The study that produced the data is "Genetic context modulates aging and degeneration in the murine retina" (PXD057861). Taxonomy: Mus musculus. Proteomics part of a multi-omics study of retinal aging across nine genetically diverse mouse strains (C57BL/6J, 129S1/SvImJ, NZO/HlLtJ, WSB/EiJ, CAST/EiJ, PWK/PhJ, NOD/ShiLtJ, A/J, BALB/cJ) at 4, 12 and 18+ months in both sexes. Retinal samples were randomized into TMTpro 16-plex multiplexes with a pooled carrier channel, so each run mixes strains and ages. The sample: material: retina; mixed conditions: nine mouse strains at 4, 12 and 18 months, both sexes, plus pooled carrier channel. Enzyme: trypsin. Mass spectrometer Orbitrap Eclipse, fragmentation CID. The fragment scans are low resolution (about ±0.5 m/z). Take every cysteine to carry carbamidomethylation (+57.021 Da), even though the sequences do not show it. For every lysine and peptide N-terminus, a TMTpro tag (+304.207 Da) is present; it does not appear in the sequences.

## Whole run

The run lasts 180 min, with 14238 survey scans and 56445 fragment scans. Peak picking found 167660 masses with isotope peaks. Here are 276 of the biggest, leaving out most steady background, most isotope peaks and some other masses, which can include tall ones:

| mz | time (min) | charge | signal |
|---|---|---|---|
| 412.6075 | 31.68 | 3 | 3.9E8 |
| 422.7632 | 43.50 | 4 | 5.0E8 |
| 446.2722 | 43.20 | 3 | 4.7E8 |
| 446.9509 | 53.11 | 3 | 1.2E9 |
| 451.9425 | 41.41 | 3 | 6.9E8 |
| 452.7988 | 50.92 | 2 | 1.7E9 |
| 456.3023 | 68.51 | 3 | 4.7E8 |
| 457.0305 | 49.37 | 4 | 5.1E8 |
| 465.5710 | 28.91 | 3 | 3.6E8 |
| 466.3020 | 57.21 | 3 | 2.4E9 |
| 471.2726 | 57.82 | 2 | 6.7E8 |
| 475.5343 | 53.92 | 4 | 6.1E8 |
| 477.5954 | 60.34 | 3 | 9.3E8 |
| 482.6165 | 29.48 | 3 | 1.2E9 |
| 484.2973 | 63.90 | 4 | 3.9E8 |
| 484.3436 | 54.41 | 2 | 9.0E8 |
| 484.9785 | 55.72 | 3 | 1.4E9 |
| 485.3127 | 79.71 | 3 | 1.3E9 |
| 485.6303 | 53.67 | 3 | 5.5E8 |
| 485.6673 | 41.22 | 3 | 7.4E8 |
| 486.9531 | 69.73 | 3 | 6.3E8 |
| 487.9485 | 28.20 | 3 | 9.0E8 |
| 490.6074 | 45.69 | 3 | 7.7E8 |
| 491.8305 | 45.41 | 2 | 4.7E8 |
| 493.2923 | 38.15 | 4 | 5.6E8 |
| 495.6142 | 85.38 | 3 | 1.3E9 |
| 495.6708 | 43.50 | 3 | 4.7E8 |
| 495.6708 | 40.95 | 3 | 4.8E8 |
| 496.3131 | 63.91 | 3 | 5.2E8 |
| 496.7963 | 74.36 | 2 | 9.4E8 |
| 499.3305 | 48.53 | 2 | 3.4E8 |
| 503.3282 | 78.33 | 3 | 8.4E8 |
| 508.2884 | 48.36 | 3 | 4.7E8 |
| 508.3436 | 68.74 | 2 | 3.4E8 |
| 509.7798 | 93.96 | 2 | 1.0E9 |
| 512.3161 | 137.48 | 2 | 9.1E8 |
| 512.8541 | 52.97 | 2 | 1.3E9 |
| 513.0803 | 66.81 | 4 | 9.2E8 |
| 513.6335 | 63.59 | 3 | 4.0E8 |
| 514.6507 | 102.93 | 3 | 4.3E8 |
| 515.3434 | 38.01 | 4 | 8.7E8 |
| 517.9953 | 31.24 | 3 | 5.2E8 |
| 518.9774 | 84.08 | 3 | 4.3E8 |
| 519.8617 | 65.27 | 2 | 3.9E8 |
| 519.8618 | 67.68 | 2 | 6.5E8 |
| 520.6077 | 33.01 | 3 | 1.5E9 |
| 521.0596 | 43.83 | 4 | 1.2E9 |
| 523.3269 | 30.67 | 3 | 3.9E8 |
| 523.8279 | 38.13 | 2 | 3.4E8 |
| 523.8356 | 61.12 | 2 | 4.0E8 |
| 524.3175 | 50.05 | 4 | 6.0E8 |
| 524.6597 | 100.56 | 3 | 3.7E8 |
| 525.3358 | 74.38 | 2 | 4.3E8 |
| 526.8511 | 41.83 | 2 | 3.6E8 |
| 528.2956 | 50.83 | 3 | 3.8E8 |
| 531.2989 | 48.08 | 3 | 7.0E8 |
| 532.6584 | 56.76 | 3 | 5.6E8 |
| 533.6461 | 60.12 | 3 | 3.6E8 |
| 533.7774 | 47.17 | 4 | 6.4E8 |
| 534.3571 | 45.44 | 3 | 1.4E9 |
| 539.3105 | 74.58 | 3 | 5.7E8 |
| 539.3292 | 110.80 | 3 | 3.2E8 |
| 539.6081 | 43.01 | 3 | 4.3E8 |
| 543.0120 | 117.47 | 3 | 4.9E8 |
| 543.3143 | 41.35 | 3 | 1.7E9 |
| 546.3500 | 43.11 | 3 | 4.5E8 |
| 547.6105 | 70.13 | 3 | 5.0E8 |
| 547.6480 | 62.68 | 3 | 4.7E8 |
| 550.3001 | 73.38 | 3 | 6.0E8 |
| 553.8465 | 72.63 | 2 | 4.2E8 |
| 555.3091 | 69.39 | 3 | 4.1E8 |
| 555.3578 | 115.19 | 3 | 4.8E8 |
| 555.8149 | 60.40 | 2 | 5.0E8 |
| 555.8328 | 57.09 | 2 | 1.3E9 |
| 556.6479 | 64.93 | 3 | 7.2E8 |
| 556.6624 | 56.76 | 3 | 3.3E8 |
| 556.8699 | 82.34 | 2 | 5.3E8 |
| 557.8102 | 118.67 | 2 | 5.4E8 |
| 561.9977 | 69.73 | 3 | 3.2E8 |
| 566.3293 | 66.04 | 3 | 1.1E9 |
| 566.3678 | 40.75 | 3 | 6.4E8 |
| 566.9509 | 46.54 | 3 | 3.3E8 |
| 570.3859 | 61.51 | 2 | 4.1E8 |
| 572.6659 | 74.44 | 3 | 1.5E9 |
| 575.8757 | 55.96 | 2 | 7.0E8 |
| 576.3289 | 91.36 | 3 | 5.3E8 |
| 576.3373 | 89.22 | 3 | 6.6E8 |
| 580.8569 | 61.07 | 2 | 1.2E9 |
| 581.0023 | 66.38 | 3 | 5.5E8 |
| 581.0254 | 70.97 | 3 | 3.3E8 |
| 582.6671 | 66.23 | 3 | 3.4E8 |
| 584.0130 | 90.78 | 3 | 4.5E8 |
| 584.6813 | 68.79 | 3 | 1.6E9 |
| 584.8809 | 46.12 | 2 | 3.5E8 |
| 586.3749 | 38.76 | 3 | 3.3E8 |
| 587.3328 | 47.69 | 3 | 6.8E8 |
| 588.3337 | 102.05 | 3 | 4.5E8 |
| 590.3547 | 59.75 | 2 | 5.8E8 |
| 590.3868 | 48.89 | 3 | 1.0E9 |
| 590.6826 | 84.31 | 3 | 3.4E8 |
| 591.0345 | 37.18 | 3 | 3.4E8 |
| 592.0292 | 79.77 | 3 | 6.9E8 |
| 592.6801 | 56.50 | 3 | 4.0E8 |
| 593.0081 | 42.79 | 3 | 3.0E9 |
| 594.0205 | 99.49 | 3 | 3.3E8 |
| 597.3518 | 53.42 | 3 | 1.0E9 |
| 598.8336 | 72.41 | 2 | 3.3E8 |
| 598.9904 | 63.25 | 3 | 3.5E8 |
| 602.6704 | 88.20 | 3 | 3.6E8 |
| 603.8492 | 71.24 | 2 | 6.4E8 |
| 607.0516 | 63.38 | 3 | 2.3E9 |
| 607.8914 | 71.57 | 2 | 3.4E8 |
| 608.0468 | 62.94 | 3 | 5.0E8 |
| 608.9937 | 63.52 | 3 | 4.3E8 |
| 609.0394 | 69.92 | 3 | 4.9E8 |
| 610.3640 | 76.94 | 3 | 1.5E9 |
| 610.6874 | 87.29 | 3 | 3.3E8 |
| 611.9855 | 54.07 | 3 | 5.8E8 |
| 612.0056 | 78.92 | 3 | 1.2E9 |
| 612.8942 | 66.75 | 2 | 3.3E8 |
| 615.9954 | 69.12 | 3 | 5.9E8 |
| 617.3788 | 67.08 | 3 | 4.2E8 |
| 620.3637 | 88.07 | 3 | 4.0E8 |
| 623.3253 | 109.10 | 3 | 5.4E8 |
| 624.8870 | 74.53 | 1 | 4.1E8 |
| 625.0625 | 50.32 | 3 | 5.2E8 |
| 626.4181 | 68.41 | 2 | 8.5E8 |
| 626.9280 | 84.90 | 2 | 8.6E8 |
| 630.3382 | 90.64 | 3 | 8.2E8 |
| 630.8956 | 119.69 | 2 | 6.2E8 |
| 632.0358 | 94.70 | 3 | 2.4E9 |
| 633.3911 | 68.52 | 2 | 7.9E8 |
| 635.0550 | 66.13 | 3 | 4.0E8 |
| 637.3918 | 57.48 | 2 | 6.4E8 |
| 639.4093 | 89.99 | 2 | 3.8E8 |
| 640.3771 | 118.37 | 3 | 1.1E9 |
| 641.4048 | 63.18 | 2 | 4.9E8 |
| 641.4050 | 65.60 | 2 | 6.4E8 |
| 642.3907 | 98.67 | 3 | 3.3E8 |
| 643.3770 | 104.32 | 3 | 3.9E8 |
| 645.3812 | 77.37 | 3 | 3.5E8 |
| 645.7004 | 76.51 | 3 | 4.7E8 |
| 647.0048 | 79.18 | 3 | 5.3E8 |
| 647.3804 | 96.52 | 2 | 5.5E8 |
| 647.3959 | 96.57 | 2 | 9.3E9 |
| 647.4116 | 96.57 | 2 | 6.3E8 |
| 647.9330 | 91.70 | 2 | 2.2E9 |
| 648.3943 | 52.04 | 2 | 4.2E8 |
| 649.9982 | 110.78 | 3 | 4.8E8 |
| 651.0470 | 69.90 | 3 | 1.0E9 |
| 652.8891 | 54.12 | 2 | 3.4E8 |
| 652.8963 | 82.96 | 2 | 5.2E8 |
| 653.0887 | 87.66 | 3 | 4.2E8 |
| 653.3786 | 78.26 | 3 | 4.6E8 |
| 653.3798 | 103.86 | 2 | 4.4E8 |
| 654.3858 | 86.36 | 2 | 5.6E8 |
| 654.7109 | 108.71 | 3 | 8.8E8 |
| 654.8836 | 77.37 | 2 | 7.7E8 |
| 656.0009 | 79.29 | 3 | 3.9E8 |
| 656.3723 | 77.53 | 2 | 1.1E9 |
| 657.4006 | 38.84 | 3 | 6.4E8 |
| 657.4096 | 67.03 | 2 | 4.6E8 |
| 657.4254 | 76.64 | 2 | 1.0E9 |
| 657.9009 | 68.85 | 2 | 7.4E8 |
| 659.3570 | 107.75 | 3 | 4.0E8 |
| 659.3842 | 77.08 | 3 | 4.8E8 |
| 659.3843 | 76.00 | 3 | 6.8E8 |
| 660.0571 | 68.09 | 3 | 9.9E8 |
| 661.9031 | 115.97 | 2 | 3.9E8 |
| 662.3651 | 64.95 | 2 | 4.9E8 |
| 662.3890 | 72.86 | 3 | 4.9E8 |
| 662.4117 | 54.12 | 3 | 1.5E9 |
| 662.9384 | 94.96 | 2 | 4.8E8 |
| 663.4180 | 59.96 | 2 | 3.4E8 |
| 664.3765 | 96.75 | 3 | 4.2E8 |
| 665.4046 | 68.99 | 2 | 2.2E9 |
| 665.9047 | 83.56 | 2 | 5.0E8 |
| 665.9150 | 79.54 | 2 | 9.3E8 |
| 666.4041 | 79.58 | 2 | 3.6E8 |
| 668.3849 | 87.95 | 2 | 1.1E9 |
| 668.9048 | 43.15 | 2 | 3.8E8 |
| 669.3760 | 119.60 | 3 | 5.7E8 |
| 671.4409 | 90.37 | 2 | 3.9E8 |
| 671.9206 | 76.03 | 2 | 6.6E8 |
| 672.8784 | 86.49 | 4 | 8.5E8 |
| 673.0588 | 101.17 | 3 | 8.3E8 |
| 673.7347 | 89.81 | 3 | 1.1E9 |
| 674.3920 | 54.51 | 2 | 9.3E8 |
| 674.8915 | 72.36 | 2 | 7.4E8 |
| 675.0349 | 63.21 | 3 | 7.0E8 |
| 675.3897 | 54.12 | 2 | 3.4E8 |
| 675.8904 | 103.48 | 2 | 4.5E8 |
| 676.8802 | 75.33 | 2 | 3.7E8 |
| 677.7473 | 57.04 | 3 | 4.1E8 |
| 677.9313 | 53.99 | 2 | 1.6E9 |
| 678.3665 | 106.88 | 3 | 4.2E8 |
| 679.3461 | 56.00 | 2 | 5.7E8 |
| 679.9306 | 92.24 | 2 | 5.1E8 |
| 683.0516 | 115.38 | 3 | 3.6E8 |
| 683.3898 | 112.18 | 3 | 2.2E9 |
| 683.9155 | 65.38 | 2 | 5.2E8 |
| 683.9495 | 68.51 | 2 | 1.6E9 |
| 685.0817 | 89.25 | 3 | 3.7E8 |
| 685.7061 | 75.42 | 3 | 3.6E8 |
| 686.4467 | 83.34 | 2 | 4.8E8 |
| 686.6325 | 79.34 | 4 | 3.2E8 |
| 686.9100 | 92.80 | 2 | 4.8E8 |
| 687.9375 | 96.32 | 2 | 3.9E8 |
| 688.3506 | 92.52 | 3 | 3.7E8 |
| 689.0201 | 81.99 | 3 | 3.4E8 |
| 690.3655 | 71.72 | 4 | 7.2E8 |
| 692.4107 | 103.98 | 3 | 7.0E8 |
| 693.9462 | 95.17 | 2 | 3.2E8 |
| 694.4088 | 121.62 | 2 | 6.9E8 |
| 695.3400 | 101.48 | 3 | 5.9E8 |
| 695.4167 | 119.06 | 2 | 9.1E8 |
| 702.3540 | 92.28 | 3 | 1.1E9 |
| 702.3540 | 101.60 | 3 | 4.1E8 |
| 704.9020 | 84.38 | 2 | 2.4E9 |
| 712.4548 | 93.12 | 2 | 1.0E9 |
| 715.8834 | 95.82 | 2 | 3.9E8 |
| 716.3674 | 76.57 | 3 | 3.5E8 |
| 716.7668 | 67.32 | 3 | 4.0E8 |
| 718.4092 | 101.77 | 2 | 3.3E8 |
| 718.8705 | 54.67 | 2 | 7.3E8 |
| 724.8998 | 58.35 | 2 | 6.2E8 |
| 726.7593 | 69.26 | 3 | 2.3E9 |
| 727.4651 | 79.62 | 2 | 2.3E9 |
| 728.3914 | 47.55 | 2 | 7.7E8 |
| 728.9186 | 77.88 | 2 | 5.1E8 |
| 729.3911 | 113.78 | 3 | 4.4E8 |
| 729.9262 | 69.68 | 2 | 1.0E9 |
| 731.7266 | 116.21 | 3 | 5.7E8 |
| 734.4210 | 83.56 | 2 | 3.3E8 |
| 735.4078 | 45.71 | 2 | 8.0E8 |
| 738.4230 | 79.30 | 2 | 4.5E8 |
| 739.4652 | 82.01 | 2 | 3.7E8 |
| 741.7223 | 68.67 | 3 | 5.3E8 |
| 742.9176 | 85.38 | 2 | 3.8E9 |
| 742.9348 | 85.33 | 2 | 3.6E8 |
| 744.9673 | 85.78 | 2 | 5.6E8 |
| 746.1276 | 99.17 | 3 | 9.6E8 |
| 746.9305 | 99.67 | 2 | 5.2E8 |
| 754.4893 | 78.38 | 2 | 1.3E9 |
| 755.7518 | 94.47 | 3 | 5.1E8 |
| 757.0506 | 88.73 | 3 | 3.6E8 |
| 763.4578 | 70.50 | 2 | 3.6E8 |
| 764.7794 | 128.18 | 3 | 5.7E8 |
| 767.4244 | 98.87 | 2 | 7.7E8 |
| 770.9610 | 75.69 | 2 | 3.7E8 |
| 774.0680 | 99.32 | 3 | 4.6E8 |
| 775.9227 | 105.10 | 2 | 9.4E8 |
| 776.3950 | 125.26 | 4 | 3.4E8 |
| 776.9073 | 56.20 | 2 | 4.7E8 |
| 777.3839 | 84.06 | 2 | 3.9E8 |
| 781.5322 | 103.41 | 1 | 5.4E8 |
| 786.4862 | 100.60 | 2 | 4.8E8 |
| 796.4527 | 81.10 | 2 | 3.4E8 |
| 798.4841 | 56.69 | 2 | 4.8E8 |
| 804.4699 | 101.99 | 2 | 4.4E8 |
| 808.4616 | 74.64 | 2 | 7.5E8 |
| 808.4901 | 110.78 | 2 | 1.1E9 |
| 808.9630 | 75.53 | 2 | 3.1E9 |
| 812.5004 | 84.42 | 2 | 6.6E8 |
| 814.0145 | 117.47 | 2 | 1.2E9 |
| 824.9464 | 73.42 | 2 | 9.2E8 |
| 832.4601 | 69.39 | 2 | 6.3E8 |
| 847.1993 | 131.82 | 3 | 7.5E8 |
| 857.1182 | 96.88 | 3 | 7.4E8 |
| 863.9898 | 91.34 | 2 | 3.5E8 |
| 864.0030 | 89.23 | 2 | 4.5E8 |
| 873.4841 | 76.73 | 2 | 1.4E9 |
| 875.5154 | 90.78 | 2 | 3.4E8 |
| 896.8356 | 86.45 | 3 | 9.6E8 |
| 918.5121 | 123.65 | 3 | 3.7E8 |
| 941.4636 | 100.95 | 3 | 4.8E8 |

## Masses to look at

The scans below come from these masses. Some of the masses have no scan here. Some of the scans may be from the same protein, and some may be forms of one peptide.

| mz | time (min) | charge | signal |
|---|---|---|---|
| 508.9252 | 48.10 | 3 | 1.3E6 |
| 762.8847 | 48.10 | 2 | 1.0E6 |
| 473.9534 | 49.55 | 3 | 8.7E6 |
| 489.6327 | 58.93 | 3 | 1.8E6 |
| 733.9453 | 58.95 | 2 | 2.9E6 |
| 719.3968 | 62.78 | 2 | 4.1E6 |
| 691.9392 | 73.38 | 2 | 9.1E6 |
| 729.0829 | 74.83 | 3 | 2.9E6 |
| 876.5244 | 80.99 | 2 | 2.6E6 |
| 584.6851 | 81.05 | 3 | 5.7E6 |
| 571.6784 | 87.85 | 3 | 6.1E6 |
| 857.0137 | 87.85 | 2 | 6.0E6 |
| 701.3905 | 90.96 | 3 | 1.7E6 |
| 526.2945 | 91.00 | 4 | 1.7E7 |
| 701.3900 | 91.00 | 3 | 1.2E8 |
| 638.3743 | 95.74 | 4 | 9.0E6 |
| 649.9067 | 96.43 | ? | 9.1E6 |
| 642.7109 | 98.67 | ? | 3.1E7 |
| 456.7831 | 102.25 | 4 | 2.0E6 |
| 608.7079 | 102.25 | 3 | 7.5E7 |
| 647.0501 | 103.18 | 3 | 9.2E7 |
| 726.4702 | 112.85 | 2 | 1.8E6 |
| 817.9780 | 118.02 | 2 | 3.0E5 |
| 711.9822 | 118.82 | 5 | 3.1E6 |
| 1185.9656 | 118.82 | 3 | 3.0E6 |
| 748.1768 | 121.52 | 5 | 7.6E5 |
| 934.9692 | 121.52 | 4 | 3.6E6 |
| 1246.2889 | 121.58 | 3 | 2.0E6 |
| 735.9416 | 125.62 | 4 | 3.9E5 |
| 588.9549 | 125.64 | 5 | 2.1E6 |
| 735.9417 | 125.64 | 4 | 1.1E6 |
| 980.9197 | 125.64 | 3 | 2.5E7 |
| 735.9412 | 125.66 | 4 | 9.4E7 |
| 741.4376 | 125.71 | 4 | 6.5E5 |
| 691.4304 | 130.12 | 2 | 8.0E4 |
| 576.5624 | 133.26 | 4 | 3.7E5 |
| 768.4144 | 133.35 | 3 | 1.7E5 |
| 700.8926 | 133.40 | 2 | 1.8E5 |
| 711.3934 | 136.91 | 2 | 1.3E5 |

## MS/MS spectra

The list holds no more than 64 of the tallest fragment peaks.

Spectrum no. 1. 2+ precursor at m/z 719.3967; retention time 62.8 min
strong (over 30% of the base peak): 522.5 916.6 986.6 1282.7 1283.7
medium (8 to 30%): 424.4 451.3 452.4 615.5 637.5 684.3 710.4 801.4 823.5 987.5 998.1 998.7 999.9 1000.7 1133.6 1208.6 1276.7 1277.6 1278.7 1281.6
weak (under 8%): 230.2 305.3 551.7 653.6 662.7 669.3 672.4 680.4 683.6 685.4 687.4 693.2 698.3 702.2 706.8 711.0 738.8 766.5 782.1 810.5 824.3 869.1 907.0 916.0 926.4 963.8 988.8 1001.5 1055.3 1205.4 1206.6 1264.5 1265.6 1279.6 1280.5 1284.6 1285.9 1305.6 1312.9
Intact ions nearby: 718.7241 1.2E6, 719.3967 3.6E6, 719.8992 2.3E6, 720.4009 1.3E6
Labelled peaks: 451.3 (y1 +K); 522.5 (y2 +A); 637.5 (y3 +D); 766.5 (y4 +E); 823.5 (y5 +G); 986.6 (y6 +Y); 452.4 (b1 +F); 615.5 (b2 +Y); 672.4 (b3 +G); 801.4 (b4 +E); 916.6 (b5 +D); 424.4 (a1); 710.4 (parent-H2O^2); 824.3 (y5 isotope)
What it could be:
- FYGEDAK, probability 0.99

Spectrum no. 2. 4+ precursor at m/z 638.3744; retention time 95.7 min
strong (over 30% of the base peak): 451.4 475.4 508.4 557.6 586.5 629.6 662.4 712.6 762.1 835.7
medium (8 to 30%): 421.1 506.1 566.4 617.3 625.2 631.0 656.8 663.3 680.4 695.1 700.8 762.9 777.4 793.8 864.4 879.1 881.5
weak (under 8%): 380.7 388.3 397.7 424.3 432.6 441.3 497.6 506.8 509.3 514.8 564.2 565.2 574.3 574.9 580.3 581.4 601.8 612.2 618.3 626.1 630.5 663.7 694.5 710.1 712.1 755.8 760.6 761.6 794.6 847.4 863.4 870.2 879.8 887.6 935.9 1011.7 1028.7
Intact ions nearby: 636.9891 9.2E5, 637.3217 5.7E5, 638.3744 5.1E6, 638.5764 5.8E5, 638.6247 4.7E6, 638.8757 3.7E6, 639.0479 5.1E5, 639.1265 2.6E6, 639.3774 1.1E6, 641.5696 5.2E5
Labelled peaks: 451.4 (y1 +K); 566.4 (y2 +D); 680.4 (y3 +N); 881.5 (y5 +SN); 1028.7 (y6 +F); 631.0 (b6^2); 712.6 (b7^2 +Y); 762.1 (b8^2 +V); 835.7 (b9^2 +F); 879.1 (b10^2 +S); 777.4 (y4-NH3); 864.4 (y5-NH3)
What it could be:
- EKPLALYVFSNNDK, probability 0.99

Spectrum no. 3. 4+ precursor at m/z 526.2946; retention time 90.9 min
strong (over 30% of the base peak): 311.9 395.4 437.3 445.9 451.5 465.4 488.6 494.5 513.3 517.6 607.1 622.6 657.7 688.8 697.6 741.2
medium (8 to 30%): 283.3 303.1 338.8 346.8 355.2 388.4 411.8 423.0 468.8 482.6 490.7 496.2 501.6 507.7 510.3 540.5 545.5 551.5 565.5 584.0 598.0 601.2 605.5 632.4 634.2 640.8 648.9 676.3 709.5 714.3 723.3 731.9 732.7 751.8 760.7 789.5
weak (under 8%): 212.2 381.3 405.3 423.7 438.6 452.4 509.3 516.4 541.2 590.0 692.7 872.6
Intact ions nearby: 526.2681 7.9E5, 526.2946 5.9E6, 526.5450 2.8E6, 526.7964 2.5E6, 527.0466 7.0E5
Labelled peaks: 451.5 (y1 +K); 565.5 (y2 +N); 283.3 (y2^2); 622.6 (y3 +G); 311.9 (y3^2); 709.5 (y4 +S); 468.8 (y6^2 +NL); 607.1 (y8^2 +YL); 657.7 (y9^2 +T); 714.3 (y10^2 +L); 465.4 (b1 +C); 789.5 (b4 +PNL); 584.0 (b7^2 +TYL); 697.6 (b9^2 +NL); 741.2 (b10^2 +S); 605.5 (y3-NH3); 516.4 (y7-H2O^2); 872.6 (b5-H2O); 760.7 (b11-H2O^2); 437.3 (a1); 452.4 (y1 isotope)
What it could be:
- CPNLTYLNLSGNK, probability 0.99

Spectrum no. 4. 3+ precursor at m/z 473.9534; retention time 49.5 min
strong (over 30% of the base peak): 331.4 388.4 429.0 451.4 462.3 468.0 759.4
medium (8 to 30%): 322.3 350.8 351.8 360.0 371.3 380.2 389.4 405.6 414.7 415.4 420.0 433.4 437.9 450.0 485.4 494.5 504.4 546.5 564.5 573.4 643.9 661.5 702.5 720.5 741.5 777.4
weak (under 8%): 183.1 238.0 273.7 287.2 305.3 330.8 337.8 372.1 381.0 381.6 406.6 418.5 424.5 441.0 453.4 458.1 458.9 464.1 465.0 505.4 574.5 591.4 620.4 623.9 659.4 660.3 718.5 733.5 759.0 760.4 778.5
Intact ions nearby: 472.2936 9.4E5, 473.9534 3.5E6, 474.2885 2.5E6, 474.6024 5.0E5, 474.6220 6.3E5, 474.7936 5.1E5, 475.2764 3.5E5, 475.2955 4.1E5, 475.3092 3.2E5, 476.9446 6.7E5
Labelled peaks: 451.4 (y1 +K); 564.5 (y2 +L); 661.5 (y3 +P); 331.4 (y3^2); 759.4 (b4); 429.0 (b5^2 +P); 433.4 (y1-H2O); 546.5 (y2-H2O); 420.0 (b5-H2O^2); 380.2 (b4^2 or y4^2); 741.5 (b4-H2O or y4-NH3); 468.0 (parent-H2O^3); 760.4 (b4 isotope)
What it could be:
- ENNPPLK, probability 0.90

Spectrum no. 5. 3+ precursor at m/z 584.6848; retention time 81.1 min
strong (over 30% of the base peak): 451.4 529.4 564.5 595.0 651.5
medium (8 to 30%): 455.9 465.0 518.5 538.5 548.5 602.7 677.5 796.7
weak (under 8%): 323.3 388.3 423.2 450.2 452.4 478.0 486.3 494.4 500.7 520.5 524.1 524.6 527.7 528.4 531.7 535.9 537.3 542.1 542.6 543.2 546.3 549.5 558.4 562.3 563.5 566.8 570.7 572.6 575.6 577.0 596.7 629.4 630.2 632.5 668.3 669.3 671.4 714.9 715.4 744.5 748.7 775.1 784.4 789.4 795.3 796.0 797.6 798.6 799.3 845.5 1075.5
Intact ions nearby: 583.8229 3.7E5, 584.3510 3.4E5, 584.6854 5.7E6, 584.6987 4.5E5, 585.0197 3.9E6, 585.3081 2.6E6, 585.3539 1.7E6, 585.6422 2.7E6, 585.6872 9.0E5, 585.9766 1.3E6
Labelled peaks: 451.4 (y1 +K); 564.5 (y2 +L); 677.5 (y3 +L); 518.5 (b3 +GGV); 744.5 (b5 +PE); 845.5 (b6 +T); 1075.5 (b8 +TE); 538.5 (b8^2); 595.0 (b9^2 +L); 651.5 (b10^2 +L); 465.0 (b7-H2O^2); 529.4 (b8-H2O^2); 452.4 (y1 isotope)
What it could be:
- GGVPETTELLK, probability 0.98

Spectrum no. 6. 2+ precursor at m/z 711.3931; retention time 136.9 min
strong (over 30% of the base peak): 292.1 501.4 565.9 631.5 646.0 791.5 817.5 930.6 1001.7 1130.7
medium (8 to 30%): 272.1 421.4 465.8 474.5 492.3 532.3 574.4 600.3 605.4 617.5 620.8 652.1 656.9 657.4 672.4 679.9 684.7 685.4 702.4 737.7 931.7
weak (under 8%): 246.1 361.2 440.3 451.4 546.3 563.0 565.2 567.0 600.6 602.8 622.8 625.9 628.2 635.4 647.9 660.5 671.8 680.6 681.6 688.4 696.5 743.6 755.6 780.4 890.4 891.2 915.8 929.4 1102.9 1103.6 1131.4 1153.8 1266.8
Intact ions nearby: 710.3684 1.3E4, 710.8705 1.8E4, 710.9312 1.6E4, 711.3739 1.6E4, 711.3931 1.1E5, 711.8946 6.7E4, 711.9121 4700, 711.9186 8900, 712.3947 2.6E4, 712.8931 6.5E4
Labelled peaks: 292.1 (y2 +CI); 421.4 (y3 +E); 492.3 (y4 +A); 605.4 (y5 +I); 791.5 (y6 +W); 890.4 (y7 +V); 532.3 (b2 +NI); 631.5 (b3 +V); 817.5 (b4 +W); 930.6 (b5 +I); 1001.7 (b6 +A); 1130.7 (b7 +E); 702.4 (parent-H2O^2); 931.7 (b5 isotope)
What it could be:
- NIVWIAECI, probability 0.99

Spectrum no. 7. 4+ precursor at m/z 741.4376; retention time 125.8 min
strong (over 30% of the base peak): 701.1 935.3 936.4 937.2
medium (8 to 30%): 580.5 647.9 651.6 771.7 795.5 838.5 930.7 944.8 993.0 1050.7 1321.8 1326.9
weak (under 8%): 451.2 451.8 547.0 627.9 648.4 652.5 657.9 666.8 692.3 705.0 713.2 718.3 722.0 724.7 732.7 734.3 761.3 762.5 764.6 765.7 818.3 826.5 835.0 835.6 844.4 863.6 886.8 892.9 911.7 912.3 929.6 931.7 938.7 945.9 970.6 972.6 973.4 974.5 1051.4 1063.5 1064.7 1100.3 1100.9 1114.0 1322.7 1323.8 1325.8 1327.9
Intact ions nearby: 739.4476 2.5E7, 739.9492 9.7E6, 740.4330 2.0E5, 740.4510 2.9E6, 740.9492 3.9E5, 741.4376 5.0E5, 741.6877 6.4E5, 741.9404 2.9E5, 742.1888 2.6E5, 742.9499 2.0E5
Labelled peaks: 580.5 (y2 +EK); 651.6 (y3 +A); 764.6 (y4 +L); 863.6 (y5 +V); 835.0 (y13^2); 993.0 (y16^2 +LSD); 647.9 (b6^2); 1050.7 (b14^2); 1100.3 (b15^2 +V); 652.5 (y3 isotope)
What it could be:
- KLELSDNIISGGLEVLAEK with a sodium ion in place of a proton (+21.982 Da) (unlocalised), probability 0.90

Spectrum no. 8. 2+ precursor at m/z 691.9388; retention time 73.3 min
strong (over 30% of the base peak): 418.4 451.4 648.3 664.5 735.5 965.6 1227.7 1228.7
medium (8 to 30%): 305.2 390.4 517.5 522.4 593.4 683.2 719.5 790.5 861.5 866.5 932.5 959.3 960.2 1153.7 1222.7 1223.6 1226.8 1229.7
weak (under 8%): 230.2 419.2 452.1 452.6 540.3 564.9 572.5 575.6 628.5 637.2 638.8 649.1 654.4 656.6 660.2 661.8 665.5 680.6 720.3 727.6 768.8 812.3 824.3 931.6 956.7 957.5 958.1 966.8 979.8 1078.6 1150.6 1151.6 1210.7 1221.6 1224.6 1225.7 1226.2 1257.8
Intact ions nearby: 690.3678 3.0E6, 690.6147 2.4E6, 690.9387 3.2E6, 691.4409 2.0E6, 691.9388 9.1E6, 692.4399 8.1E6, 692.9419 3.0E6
Labelled peaks: 451.4 (y1 +K); 522.4 (y2 +A); 593.4 (y3 +A); 664.5 (y4 +A); 735.5 (y5 +A); 866.5 (y6 +M); 965.6 (y7 +V); 418.4 (b1 +I); 517.5 (b2 +V); 648.3 (b3 +M); 719.5 (b4 +A); 790.5 (b5 +A); 861.5 (b6 +A); 932.5 (b7 +A); 390.4 (a1); 683.2 (parent-H2O^2); 665.5 (y4 isotope); 966.8 (y7 isotope)
What it could be:
- IVMAAAAK, probability 0.99

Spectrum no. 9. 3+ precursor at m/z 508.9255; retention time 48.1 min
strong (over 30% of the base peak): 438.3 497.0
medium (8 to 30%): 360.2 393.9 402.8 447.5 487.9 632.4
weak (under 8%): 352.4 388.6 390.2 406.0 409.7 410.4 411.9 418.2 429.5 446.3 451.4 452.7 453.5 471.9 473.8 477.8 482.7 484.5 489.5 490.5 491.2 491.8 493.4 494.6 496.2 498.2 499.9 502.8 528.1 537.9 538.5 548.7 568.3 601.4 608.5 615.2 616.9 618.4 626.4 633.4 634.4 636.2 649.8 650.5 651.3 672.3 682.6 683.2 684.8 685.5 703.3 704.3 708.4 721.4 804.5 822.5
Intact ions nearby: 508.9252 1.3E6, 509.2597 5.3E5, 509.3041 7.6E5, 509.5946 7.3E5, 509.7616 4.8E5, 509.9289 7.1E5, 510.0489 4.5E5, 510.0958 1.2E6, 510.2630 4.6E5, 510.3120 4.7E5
Labelled peaks: 390.2 (y3 +YAH); 632.4 (y5 +QN); 418.2 (b1 +I); 634.4 (b3 +SE); 721.4 (b4 +S); 822.5 (b5 +T); 447.5 (b6^2 +A); 393.9 (y7-H2O^2); 438.3 (b6-H2O^2); 402.8 (y7^2 or b5-H2O^2); 633.4 (y5 isotope)
What it could be:
- ISESTAQNYAH, probability 0.99

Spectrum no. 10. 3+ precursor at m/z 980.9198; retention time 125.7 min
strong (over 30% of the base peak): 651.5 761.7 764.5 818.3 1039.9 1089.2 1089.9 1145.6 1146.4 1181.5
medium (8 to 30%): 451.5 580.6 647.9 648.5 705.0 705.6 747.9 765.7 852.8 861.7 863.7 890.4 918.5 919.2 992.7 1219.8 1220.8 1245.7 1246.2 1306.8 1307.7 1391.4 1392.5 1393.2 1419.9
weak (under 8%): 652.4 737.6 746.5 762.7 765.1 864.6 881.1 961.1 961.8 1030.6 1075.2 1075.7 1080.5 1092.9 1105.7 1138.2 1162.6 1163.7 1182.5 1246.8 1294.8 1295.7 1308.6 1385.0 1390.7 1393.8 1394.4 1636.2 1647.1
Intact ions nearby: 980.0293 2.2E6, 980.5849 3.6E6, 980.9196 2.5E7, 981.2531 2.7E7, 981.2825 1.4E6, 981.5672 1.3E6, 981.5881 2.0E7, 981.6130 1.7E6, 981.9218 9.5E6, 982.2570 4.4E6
Relative to scan 7, this peptide measures about 21.98 Da lighter. Recurring here: scan 7's b6^2, y2, y3, y4 and y5. Shifted by that mass, divided by the ion's charge: that scan's b14^2 to 1039.9, b15^2 to 1089.2.
Labelled peaks: 451.5 (y1 +K); 580.6 (y2 +E); 651.5 (y3 +A); 764.5 (y4 +L); 863.7 (y5 +V); 992.7 (y6 +E); 1105.7 (y7 +L); 1219.8 (y9 +GG); 1306.8 (y10 +S); 1419.9 (y11 +I); 1647.1 (y13 +NI); 737.6 (b1 +K); 1092.9 (b4 +LEL); 1294.8 (b6 +SD); 647.9 (b6^2); 705.0 (b7^2 +N); 761.7 (b8^2 +I); 818.3 (b9^2 +I); 861.7 (b10^2 +S); 890.4 (b11^2 +G); 918.5 (b12^2 +G); 1039.9 (b14^2 +LE); 1089.2 (b15^2 +V); 1145.6 (b16^2 +L); 1181.5 (b17^2 +A); 1246.2 (b18^2 +E); 746.5 (y4-H2O); 961.8 (b3-H2O); 852.8 (b10-H2O^2); 652.4 (y3 isotope); 864.6 (y5 isotope); 1220.8 (y9 isotope); 1295.7 (b6 isotope); 1307.7 (y10 isotope)
What it could be:
- KLELSDNIISGGLEVLAEK, probability 0.99

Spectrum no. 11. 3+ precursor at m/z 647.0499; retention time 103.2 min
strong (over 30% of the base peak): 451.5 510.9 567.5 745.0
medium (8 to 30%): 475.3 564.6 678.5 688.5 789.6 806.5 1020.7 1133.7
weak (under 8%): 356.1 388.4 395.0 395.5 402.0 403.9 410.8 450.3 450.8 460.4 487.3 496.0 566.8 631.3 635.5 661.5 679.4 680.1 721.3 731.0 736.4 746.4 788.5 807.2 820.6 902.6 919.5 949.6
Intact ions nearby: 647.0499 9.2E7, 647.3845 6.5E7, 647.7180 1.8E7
Labelled peaks: 451.5 (y1 +K); 564.6 (y2 +L); 678.5 (y3 +N); 806.5 (y4 +Q); 403.9 (y4^2); 460.4 (y5^2 +L); 496.0 (y6^2 +A); 820.6 (b5); 949.6 (b6 +E); 475.3 (b6^2); 1020.7 (b7 +A); 510.9 (b7^2); 1133.7 (b8 +L); 567.5 (b8^2); 688.5 (b10^2 +QN); 745.0 (b11^2 +L); 661.5 (y3-NH3); 789.6 (y4-NH3)
What it could be:
- DLSTVEALQNLK, probability 0.99

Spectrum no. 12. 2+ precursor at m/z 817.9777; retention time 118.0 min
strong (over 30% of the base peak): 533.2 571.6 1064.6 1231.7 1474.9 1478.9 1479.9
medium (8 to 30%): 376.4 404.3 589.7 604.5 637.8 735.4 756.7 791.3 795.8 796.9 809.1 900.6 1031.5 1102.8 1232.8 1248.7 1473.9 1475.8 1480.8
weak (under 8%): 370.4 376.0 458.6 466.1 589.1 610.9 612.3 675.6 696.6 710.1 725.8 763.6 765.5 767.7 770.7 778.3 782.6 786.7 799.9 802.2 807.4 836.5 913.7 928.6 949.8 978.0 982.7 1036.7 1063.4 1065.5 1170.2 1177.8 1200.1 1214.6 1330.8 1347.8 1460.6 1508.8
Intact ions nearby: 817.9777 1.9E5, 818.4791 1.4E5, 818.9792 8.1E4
Labelled peaks: 571.6 (y5); 900.6 (y8 +TLD); 1031.5 (y9 +M); 1102.8 (y10 +A); 1231.7 (y11 +E); 404.3 (b1 +V); 533.2 (b2 +E); 604.5 (b3 +A); 735.4 (b4 +M); 836.5 (b5 +T); 1064.6 (b7 +LD); 1177.8 (b8 +L); 1248.7 (b9 +A); 1347.8 (b10 +V); 370.4 (y3-NH3); 782.6 (y7-NH3); 1214.6 (y11-NH3); 376.4 (a1); 809.1 (parent-H2O^2); 1065.5 (b7 isotope); 1232.8 (y11 isotope)
What it could be:
- VEAMTLDLAVLR, probability 0.99

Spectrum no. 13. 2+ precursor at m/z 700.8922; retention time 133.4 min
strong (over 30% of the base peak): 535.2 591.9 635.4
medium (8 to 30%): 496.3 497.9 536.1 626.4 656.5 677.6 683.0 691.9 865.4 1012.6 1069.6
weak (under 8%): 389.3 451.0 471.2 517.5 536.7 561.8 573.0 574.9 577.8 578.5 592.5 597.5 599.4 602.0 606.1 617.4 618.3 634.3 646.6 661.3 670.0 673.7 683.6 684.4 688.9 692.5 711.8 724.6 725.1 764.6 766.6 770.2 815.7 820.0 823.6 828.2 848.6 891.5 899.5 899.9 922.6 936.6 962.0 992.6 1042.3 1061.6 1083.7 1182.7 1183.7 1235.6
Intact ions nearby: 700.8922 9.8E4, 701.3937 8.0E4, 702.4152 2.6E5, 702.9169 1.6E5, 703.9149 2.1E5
Labelled peaks: 389.3 (y4); 724.6 (y7 +STF); 823.6 (y8 +V); 936.6 (y9 +I); 578.5 (b2 +CI); 677.6 (b3 +V); 764.6 (b4 +S); 865.4 (b5 +T); 1012.6 (b6 +F); 1069.6 (b7 +G); 1182.7 (b8 +L); 691.9 (parent-H2O^2)
What it could be:
- CIVSTFGLSI, probability 0.99

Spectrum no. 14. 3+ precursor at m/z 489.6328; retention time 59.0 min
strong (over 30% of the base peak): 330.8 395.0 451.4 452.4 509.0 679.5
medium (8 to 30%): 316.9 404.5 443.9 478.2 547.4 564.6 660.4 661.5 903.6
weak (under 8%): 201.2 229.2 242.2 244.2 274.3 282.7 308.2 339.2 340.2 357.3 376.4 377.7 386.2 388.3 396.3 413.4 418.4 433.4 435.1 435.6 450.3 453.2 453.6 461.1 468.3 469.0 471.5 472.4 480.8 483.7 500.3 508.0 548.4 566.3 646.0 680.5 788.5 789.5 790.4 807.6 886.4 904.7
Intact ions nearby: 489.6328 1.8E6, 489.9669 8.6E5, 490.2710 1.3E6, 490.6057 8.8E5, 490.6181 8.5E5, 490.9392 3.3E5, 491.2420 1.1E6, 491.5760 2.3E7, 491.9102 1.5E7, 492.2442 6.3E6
Labelled peaks: 451.4 (y1 +K); 564.6 (y2 +I); 679.5 (y3 +D); 807.6 (y4 +Q); 404.5 (y4^2); 461.1 (y5^2 +L); 547.4 (b2 +QN); 660.4 (b3 +L); 330.8 (b3^2); 788.5 (b4 +Q); 395.0 (b4^2); 903.6 (b5 +D); 509.0 (b6^2 +I); 548.4 (b2 isotope); 680.5 (y3 isotope); 904.7 (b5 isotope)
What it could be:
- QNLQDIK, probability 0.99

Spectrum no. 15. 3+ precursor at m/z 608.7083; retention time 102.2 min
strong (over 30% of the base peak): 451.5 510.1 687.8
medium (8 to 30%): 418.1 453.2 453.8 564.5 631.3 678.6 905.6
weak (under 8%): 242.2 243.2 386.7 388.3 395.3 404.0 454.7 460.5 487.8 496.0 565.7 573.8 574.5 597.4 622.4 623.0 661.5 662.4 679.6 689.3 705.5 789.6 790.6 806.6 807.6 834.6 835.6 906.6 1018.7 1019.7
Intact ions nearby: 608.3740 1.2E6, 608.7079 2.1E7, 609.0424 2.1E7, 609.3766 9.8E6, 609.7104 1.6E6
Compared with scan 11, this peptide measures about 115.02 Da lighter. Recurring here: scan 11's y1, y2, y3, y4, y4^2, y5^2 and y6^2. Moved by the same mass, divided by the ion's charge: that scan's b5 to 705.5 (b4 here), b6 to 834.6 (b5 here), b6^2 to 418.1 (b5^2 here), b7 to 905.6 (b6 here), b7^2 to 453.2 (b6^2 here).
Labelled peaks: 451.5 (y1 +K); 564.5 (y2 +L); 678.6 (y3 +N); 806.6 (y4 +Q); 404.0 (y4^2); 460.5 (y5^2 +L); 496.0 (y6^2 +A); 705.5 (b4); 834.6 (b5 +E); 418.1 (b5^2); 905.6 (b6 +A); 453.2 (b6^2); 1018.7 (b7 +L); 510.1 (b7^2); 631.3 (b9^2 +QN); 687.8 (b10^2 +L); 661.5 (y3-NH3); 789.6 (y4-NH3); 565.7 (y2 isotope); 662.4 (y3-NH3 isotope); 679.6 (y3 isotope); 790.6 (y4-NH3 isotope); 807.6 (y4 isotope); 835.6 (b5 isotope); 906.6 (b6 isotope); 1019.7 (b7 isotope)
What it could be:
- LSTVEALQNLK, probability 0.99

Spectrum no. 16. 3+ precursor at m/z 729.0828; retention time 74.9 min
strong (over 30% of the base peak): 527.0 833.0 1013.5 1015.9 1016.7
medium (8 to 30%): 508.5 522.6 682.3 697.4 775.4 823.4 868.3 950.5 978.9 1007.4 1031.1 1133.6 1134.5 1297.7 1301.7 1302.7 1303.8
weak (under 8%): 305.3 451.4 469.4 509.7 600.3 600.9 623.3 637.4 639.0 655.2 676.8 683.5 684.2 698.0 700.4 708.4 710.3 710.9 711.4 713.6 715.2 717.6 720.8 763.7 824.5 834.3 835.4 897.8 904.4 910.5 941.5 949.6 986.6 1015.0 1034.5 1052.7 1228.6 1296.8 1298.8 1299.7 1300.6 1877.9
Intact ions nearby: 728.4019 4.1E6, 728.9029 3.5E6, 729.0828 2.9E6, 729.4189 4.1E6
Relative to scan 1, this peptide measures about 747.45 Da heavier. Shared peaks include that scan's y1, y2, y3, y5 and y6.
Labelled peaks: 451.4 (y1 +K); 522.6 (y2 +A); 637.4 (y3 +D); 823.4 (y5 +GE); 986.6 (y6 +Y); 1133.6 (y7 +F); 897.8 (y10^2 +LKD); 469.4 (b3^2 +SLK); 1052.7 (b4 +D); 527.0 (b4^2); 600.3 (b5^2 +F); 682.3 (b6^2 +Y); 775.4 (b8^2 +GE); 868.3 (b10^2 +DA); 824.5 (y5 isotope)
What it could be:
- SLKDFYGEDAK, probability 0.99

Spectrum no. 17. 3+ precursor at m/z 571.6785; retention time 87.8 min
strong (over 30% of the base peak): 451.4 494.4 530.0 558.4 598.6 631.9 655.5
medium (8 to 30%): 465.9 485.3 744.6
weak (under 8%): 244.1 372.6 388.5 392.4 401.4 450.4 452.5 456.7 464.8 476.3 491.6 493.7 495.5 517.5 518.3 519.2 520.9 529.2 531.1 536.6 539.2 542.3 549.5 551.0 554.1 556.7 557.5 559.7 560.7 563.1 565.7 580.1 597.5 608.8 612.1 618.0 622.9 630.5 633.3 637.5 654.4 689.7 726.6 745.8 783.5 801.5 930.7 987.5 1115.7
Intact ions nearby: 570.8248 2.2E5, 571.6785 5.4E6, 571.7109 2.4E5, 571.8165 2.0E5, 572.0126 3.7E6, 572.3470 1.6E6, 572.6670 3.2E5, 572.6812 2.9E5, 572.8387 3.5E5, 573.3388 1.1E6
Labelled peaks: 451.4 (y1 +K); 655.5 (y3 +GF); 783.5 (y5 +GA); 744.6 (b4); 801.5 (b5 +G); 401.4 (b5^2); 930.7 (b6 +E); 465.9 (b6^2); 494.4 (b7^2 +G); 530.0 (b8^2 +A); 1115.7 (b9 +G); 558.4 (b9^2); 631.9 (b10^2 +F); 637.5 (y3-H2O); 520.9 (b8-H2O^2); 549.5 (b9-H2O^2); 485.3 (y7^2 or b7-H2O^2); 598.6 (y2 or y9^2); 452.5 (y1 isotope)
What it could be:
- NVLIGEGAGFK, probability 0.99

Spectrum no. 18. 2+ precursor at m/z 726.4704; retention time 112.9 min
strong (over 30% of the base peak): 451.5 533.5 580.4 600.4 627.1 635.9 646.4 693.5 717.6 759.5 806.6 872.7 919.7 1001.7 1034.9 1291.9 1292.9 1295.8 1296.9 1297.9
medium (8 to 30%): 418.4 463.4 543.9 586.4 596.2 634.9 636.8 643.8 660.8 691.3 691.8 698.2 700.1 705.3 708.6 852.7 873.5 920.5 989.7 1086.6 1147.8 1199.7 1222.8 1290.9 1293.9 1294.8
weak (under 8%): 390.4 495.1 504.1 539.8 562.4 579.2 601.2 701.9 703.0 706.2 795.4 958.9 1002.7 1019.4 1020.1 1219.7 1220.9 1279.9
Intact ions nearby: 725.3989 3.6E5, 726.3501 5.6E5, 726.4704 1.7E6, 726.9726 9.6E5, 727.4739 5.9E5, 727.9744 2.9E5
Labelled peaks: 451.5 (y1 +K); 580.4 (y2 +E); 693.5 (y3 +I); 806.6 (y4 +L); 919.7 (y5 +I); 1034.9 (y6 +D); 418.4 (b1 +I); 533.5 (b2 +D); 646.4 (b3 +I); 759.5 (b4 +L); 872.7 (b5 +I); 1001.7 (b6 +E); 562.4 (y2-H2O); 390.4 (a1); 717.6 (parent-H2O^2); 873.5 (b5 isotope); 920.5 (y5 isotope); 1002.7 (b6 isotope)
What it could be:
- IDILIEK, probability 0.95

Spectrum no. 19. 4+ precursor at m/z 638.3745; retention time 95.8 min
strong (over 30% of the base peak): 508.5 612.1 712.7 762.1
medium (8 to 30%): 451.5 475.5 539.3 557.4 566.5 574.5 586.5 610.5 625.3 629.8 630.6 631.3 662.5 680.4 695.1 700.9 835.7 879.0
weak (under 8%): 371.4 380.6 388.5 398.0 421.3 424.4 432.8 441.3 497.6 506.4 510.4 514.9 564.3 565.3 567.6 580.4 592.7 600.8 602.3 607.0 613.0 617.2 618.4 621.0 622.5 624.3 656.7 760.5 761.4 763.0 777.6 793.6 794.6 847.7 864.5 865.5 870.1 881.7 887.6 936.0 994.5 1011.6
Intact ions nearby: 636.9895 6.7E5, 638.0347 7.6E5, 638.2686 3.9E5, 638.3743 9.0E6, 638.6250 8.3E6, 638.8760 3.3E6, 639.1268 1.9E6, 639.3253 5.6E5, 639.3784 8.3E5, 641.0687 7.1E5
The same precursor as scan 2 and at about the same time. Shared peaks include that scan's b7^2, b8^2, b9^2, b10^2, y1, y2, y3 and y5.
Labelled peaks: 451.5 (y1 +K); 566.5 (y2 +D); 680.4 (y3 +N); 881.7 (y5 +SN); 539.3 (b4^2); 574.5 (b5^2 +A); 631.3 (b6^2 +L); 712.7 (b7^2 +Y); 762.1 (b8^2 +V); 835.7 (b9^2 +F); 879.0 (b10^2 +S); 662.5 (y3-H2O); 567.6 (y2 isotope)
What it could be:
- EKPLALYVFSNNDK, probability 0.99

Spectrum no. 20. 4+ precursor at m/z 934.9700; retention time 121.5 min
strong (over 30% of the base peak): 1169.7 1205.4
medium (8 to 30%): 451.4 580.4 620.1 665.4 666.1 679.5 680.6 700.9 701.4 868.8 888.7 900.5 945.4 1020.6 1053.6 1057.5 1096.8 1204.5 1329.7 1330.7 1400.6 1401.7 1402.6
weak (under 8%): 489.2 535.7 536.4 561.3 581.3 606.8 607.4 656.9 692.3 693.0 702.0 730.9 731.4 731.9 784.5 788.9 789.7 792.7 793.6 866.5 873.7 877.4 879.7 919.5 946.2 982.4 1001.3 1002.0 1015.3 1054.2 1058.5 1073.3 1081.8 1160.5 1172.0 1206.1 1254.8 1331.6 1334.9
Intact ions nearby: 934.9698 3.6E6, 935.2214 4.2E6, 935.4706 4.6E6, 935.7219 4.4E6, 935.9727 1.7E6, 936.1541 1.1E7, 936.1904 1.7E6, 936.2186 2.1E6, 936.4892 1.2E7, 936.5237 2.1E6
Labelled peaks: 451.4 (y1 +K); 580.4 (y2 +E); 679.5 (y3 +V); 792.7 (y4 +I); 1204.5 (y18^2); 784.5 (b4); 1329.7 (b9); 665.4 (b9^2); 1400.6 (b10 +A); 700.9 (b10^2); 888.7 (b13^2 +PDY); 945.4 (b14^2 +I); 1053.6 (b7-NH3); 581.3 (y2 isotope); 680.6 (y3 isotope); 793.6 (y4 isotope); 1330.7 (b9 isotope)
What it could be:
- FMNSGQTCVAPDYILCDPSIQNEIVEK, probability 0.90

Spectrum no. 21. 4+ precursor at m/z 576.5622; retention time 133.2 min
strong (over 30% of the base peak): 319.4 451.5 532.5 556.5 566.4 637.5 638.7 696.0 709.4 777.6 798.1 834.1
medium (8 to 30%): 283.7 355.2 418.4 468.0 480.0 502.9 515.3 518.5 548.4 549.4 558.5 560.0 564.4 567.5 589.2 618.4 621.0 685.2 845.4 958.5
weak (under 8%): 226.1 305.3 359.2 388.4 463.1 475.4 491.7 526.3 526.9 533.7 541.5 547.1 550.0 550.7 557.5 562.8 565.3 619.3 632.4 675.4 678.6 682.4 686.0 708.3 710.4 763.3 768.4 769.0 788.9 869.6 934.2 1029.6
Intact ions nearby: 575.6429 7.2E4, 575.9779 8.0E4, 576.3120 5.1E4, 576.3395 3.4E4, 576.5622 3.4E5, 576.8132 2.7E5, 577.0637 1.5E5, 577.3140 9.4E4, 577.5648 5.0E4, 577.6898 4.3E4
Labelled peaks: 451.5 (y1 +K); 566.4 (y2 +D); 283.7 (y2^2); 637.5 (y3 +A); 319.4 (y3^2); 564.4 (y7^2); 621.0 (y8^2 +I); 685.2 (y9^2 +E); 798.1 (y11^2 +PQ); 418.4 (b1 +L); 549.4 (b2 +M); 709.4 (b3 +C); 355.2 (b3^2); 532.5 (b6^2 +PQE); 589.2 (b7^2 +I); 696.0 (b9^2 +VD); 777.6 (b10^2 +Y); 834.1 (b11^2 +I); 548.4 (y2-H2O); 567.5 (y2 isotope); 710.4 (b3 isotope)
What it could be:
- LMCPQEIVDYIADK, probability 0.99

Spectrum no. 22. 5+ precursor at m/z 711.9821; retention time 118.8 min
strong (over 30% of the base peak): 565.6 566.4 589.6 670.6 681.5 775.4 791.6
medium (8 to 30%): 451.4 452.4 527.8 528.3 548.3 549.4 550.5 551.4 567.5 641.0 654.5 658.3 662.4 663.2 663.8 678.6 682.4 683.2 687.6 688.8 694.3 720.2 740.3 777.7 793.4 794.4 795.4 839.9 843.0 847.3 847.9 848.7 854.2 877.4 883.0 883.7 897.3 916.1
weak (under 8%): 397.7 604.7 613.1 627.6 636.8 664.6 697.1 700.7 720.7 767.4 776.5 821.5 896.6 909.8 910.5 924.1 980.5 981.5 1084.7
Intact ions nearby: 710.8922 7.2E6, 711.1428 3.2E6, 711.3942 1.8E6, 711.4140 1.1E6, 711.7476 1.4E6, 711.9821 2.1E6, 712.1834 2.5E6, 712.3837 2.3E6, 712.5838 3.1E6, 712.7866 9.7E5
Labelled peaks: 451.4 (y1 +K); 681.5 (y3 +DD); 794.4 (y4 +I); 980.5 (y6 +SV); 775.4 (y12^2); 839.9 (y13^2 +E); 896.6 (y14^2 +N); 550.5 (b7^2); 883.0 (b13^2); 548.3 (y2-H2O); 682.4 (y3 isotope); 795.4 (y4 isotope)
What it could be:
- LHLQSTDYGNFLANEASPLTVSVIDDK, probability 0.90

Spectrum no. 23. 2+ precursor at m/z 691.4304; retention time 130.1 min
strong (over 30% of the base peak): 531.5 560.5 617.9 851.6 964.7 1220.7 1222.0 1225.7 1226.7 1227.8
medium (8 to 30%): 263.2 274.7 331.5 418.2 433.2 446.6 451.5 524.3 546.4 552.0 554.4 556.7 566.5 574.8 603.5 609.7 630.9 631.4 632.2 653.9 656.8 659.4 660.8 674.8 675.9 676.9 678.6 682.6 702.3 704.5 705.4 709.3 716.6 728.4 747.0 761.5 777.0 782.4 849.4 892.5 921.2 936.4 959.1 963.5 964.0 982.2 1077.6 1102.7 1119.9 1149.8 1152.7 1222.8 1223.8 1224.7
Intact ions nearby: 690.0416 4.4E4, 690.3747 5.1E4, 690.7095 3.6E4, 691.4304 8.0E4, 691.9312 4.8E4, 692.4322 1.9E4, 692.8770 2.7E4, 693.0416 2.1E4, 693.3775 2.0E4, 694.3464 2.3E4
Labelled peaks: 263.2 (y2 +PF); 603.5 (y5 +LAR); 704.5 (y6 +T); 851.6 (y7 +F); 964.7 (y8 +L); 531.5 (b2 +LL); 678.6 (b3 +F); 1119.9 (b7); 560.5 (b7^2); 682.6 (parent-H2O^2)
What it could be:
- LLFTLARPF, probability 0.99

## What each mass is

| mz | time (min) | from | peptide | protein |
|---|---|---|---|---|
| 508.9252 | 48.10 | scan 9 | ISESTAQNYAH | Pfkl |
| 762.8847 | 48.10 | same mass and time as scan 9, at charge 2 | ISESTAQNYAH | Pfkl |
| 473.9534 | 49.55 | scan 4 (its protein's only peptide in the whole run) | ENNPPLK | Cdca5 (rests on one peptide) |
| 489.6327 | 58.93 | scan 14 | QNLQDIK | Add1 (or a close relative) |
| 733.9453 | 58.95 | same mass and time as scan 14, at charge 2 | QNLQDIK | Add1 (or a close relative) |
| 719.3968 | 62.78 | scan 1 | FYGEDAK | Aldh3a1 |
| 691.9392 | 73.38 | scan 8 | IVMAAAAK | Aldh3a1 (or a close relative) |
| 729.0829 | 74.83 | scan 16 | SLKDFYGEDAK | Aldh3a1 |
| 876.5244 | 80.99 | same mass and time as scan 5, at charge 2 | GGVPETTELLK | Aldh3a1 |
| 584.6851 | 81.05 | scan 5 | GGVPETTELLK | Aldh3a1 |
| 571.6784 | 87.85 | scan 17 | NVLIGEGAGFK | Acadm |
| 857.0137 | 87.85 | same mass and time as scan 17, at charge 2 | NVLIGEGAGFK | Acadm |
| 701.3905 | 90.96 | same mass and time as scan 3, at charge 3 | CPNLTYLNLSGNK | Anp32e |
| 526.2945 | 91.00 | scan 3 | CPNLTYLNLSGNK | Anp32e |
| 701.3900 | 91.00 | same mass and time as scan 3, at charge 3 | CPNLTYLNLSGNK | Anp32e |
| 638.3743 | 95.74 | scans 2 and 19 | EKPLALYVFSNNDK | Aldh3a1 |
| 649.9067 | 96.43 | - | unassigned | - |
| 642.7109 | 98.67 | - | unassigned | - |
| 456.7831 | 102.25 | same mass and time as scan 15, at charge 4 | LSTVEALQNLK | Anp32e |
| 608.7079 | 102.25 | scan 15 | LSTVEALQNLK | Anp32e |
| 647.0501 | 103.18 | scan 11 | DLSTVEALQNLK | Anp32e |
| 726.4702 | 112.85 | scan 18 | IDILIEK | Cul1 (or a close relative) |
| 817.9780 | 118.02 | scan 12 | VEAMTLDLAVLR | Wwox |
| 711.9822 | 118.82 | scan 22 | LHLQSTDYGNFLANEASPLTVSVIDDK | Atp6v0d1 |
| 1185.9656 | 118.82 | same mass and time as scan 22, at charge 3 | LHLQSTDYGNFLANEASPLTVSVIDDK | Atp6v0d1 |
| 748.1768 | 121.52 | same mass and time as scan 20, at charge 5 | FMNSGQTCVAPDYILCDPSIQNEIVEK | Aldh3a1 |
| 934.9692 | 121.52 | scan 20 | FMNSGQTCVAPDYILCDPSIQNEIVEK | Aldh3a1 |
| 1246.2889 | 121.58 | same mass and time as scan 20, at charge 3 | FMNSGQTCVAPDYILCDPSIQNEIVEK | Aldh3a1 |
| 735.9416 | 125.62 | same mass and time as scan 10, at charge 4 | KLELSDNIISGGLEVLAEK | Anp32e |
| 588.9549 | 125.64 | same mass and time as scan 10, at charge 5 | KLELSDNIISGGLEVLAEK | Anp32e |
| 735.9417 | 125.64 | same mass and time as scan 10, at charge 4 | KLELSDNIISGGLEVLAEK | Anp32e |
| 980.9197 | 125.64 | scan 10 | KLELSDNIISGGLEVLAEK | Anp32e |
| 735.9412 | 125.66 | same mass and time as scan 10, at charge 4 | KLELSDNIISGGLEVLAEK | Anp32e |
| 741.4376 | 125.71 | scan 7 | KLELSDNIISGGLEVLAEK and a sodium ion in place of a proton (+21.982 Da), position not fixed by the fragments | Anp32e |
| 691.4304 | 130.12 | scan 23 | LLFTLARPF | Wwox |
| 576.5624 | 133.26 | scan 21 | LMCPQEIVDYIADK | Ndufab1 |
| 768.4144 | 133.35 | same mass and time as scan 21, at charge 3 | LMCPQEIVDYIADK | Ndufab1 |
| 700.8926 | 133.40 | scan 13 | CIVSTFGLSI | Dynlt1 |
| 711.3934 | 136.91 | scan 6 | NIVWIAECI | Atp6v0d1 (or a close relative) |

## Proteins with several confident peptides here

- Scans 1, 2, 5, 8, 16, 19 and 20: 6 peptides of Aldehyde dehydrogenase, dimeric NADP-preferring (Aldh3a1, P47739). These scans cover residues 168-178, 195-202, 237-263, 267-277 and 359-372 of its 453 residues. 1 of the peptides could also come from a close relative.
- Scans 3, 7, 10, 11 and 15: 4 peptides of Acidic leucine-rich nuclear phosphoprotein 32 family member E (Anp32e, P97822). These scans cover residues 68-99 and 102-113 of its 260 residues.
- Scans 6 and 22: 2 peptides of V-type proton ATPase subunit d 1 (Atp6v0d1, P51863). These scans cover residues 47-73 and 328-336 of its 351 residues. 1 of the peptides could also come from a close relative.
- Scans 12 and 23: 2 peptides of WW domain-containing oxidoreductase (Wwox, Q91WL8). These scans cover residues 177-188 and 340-348 of its 414 residues.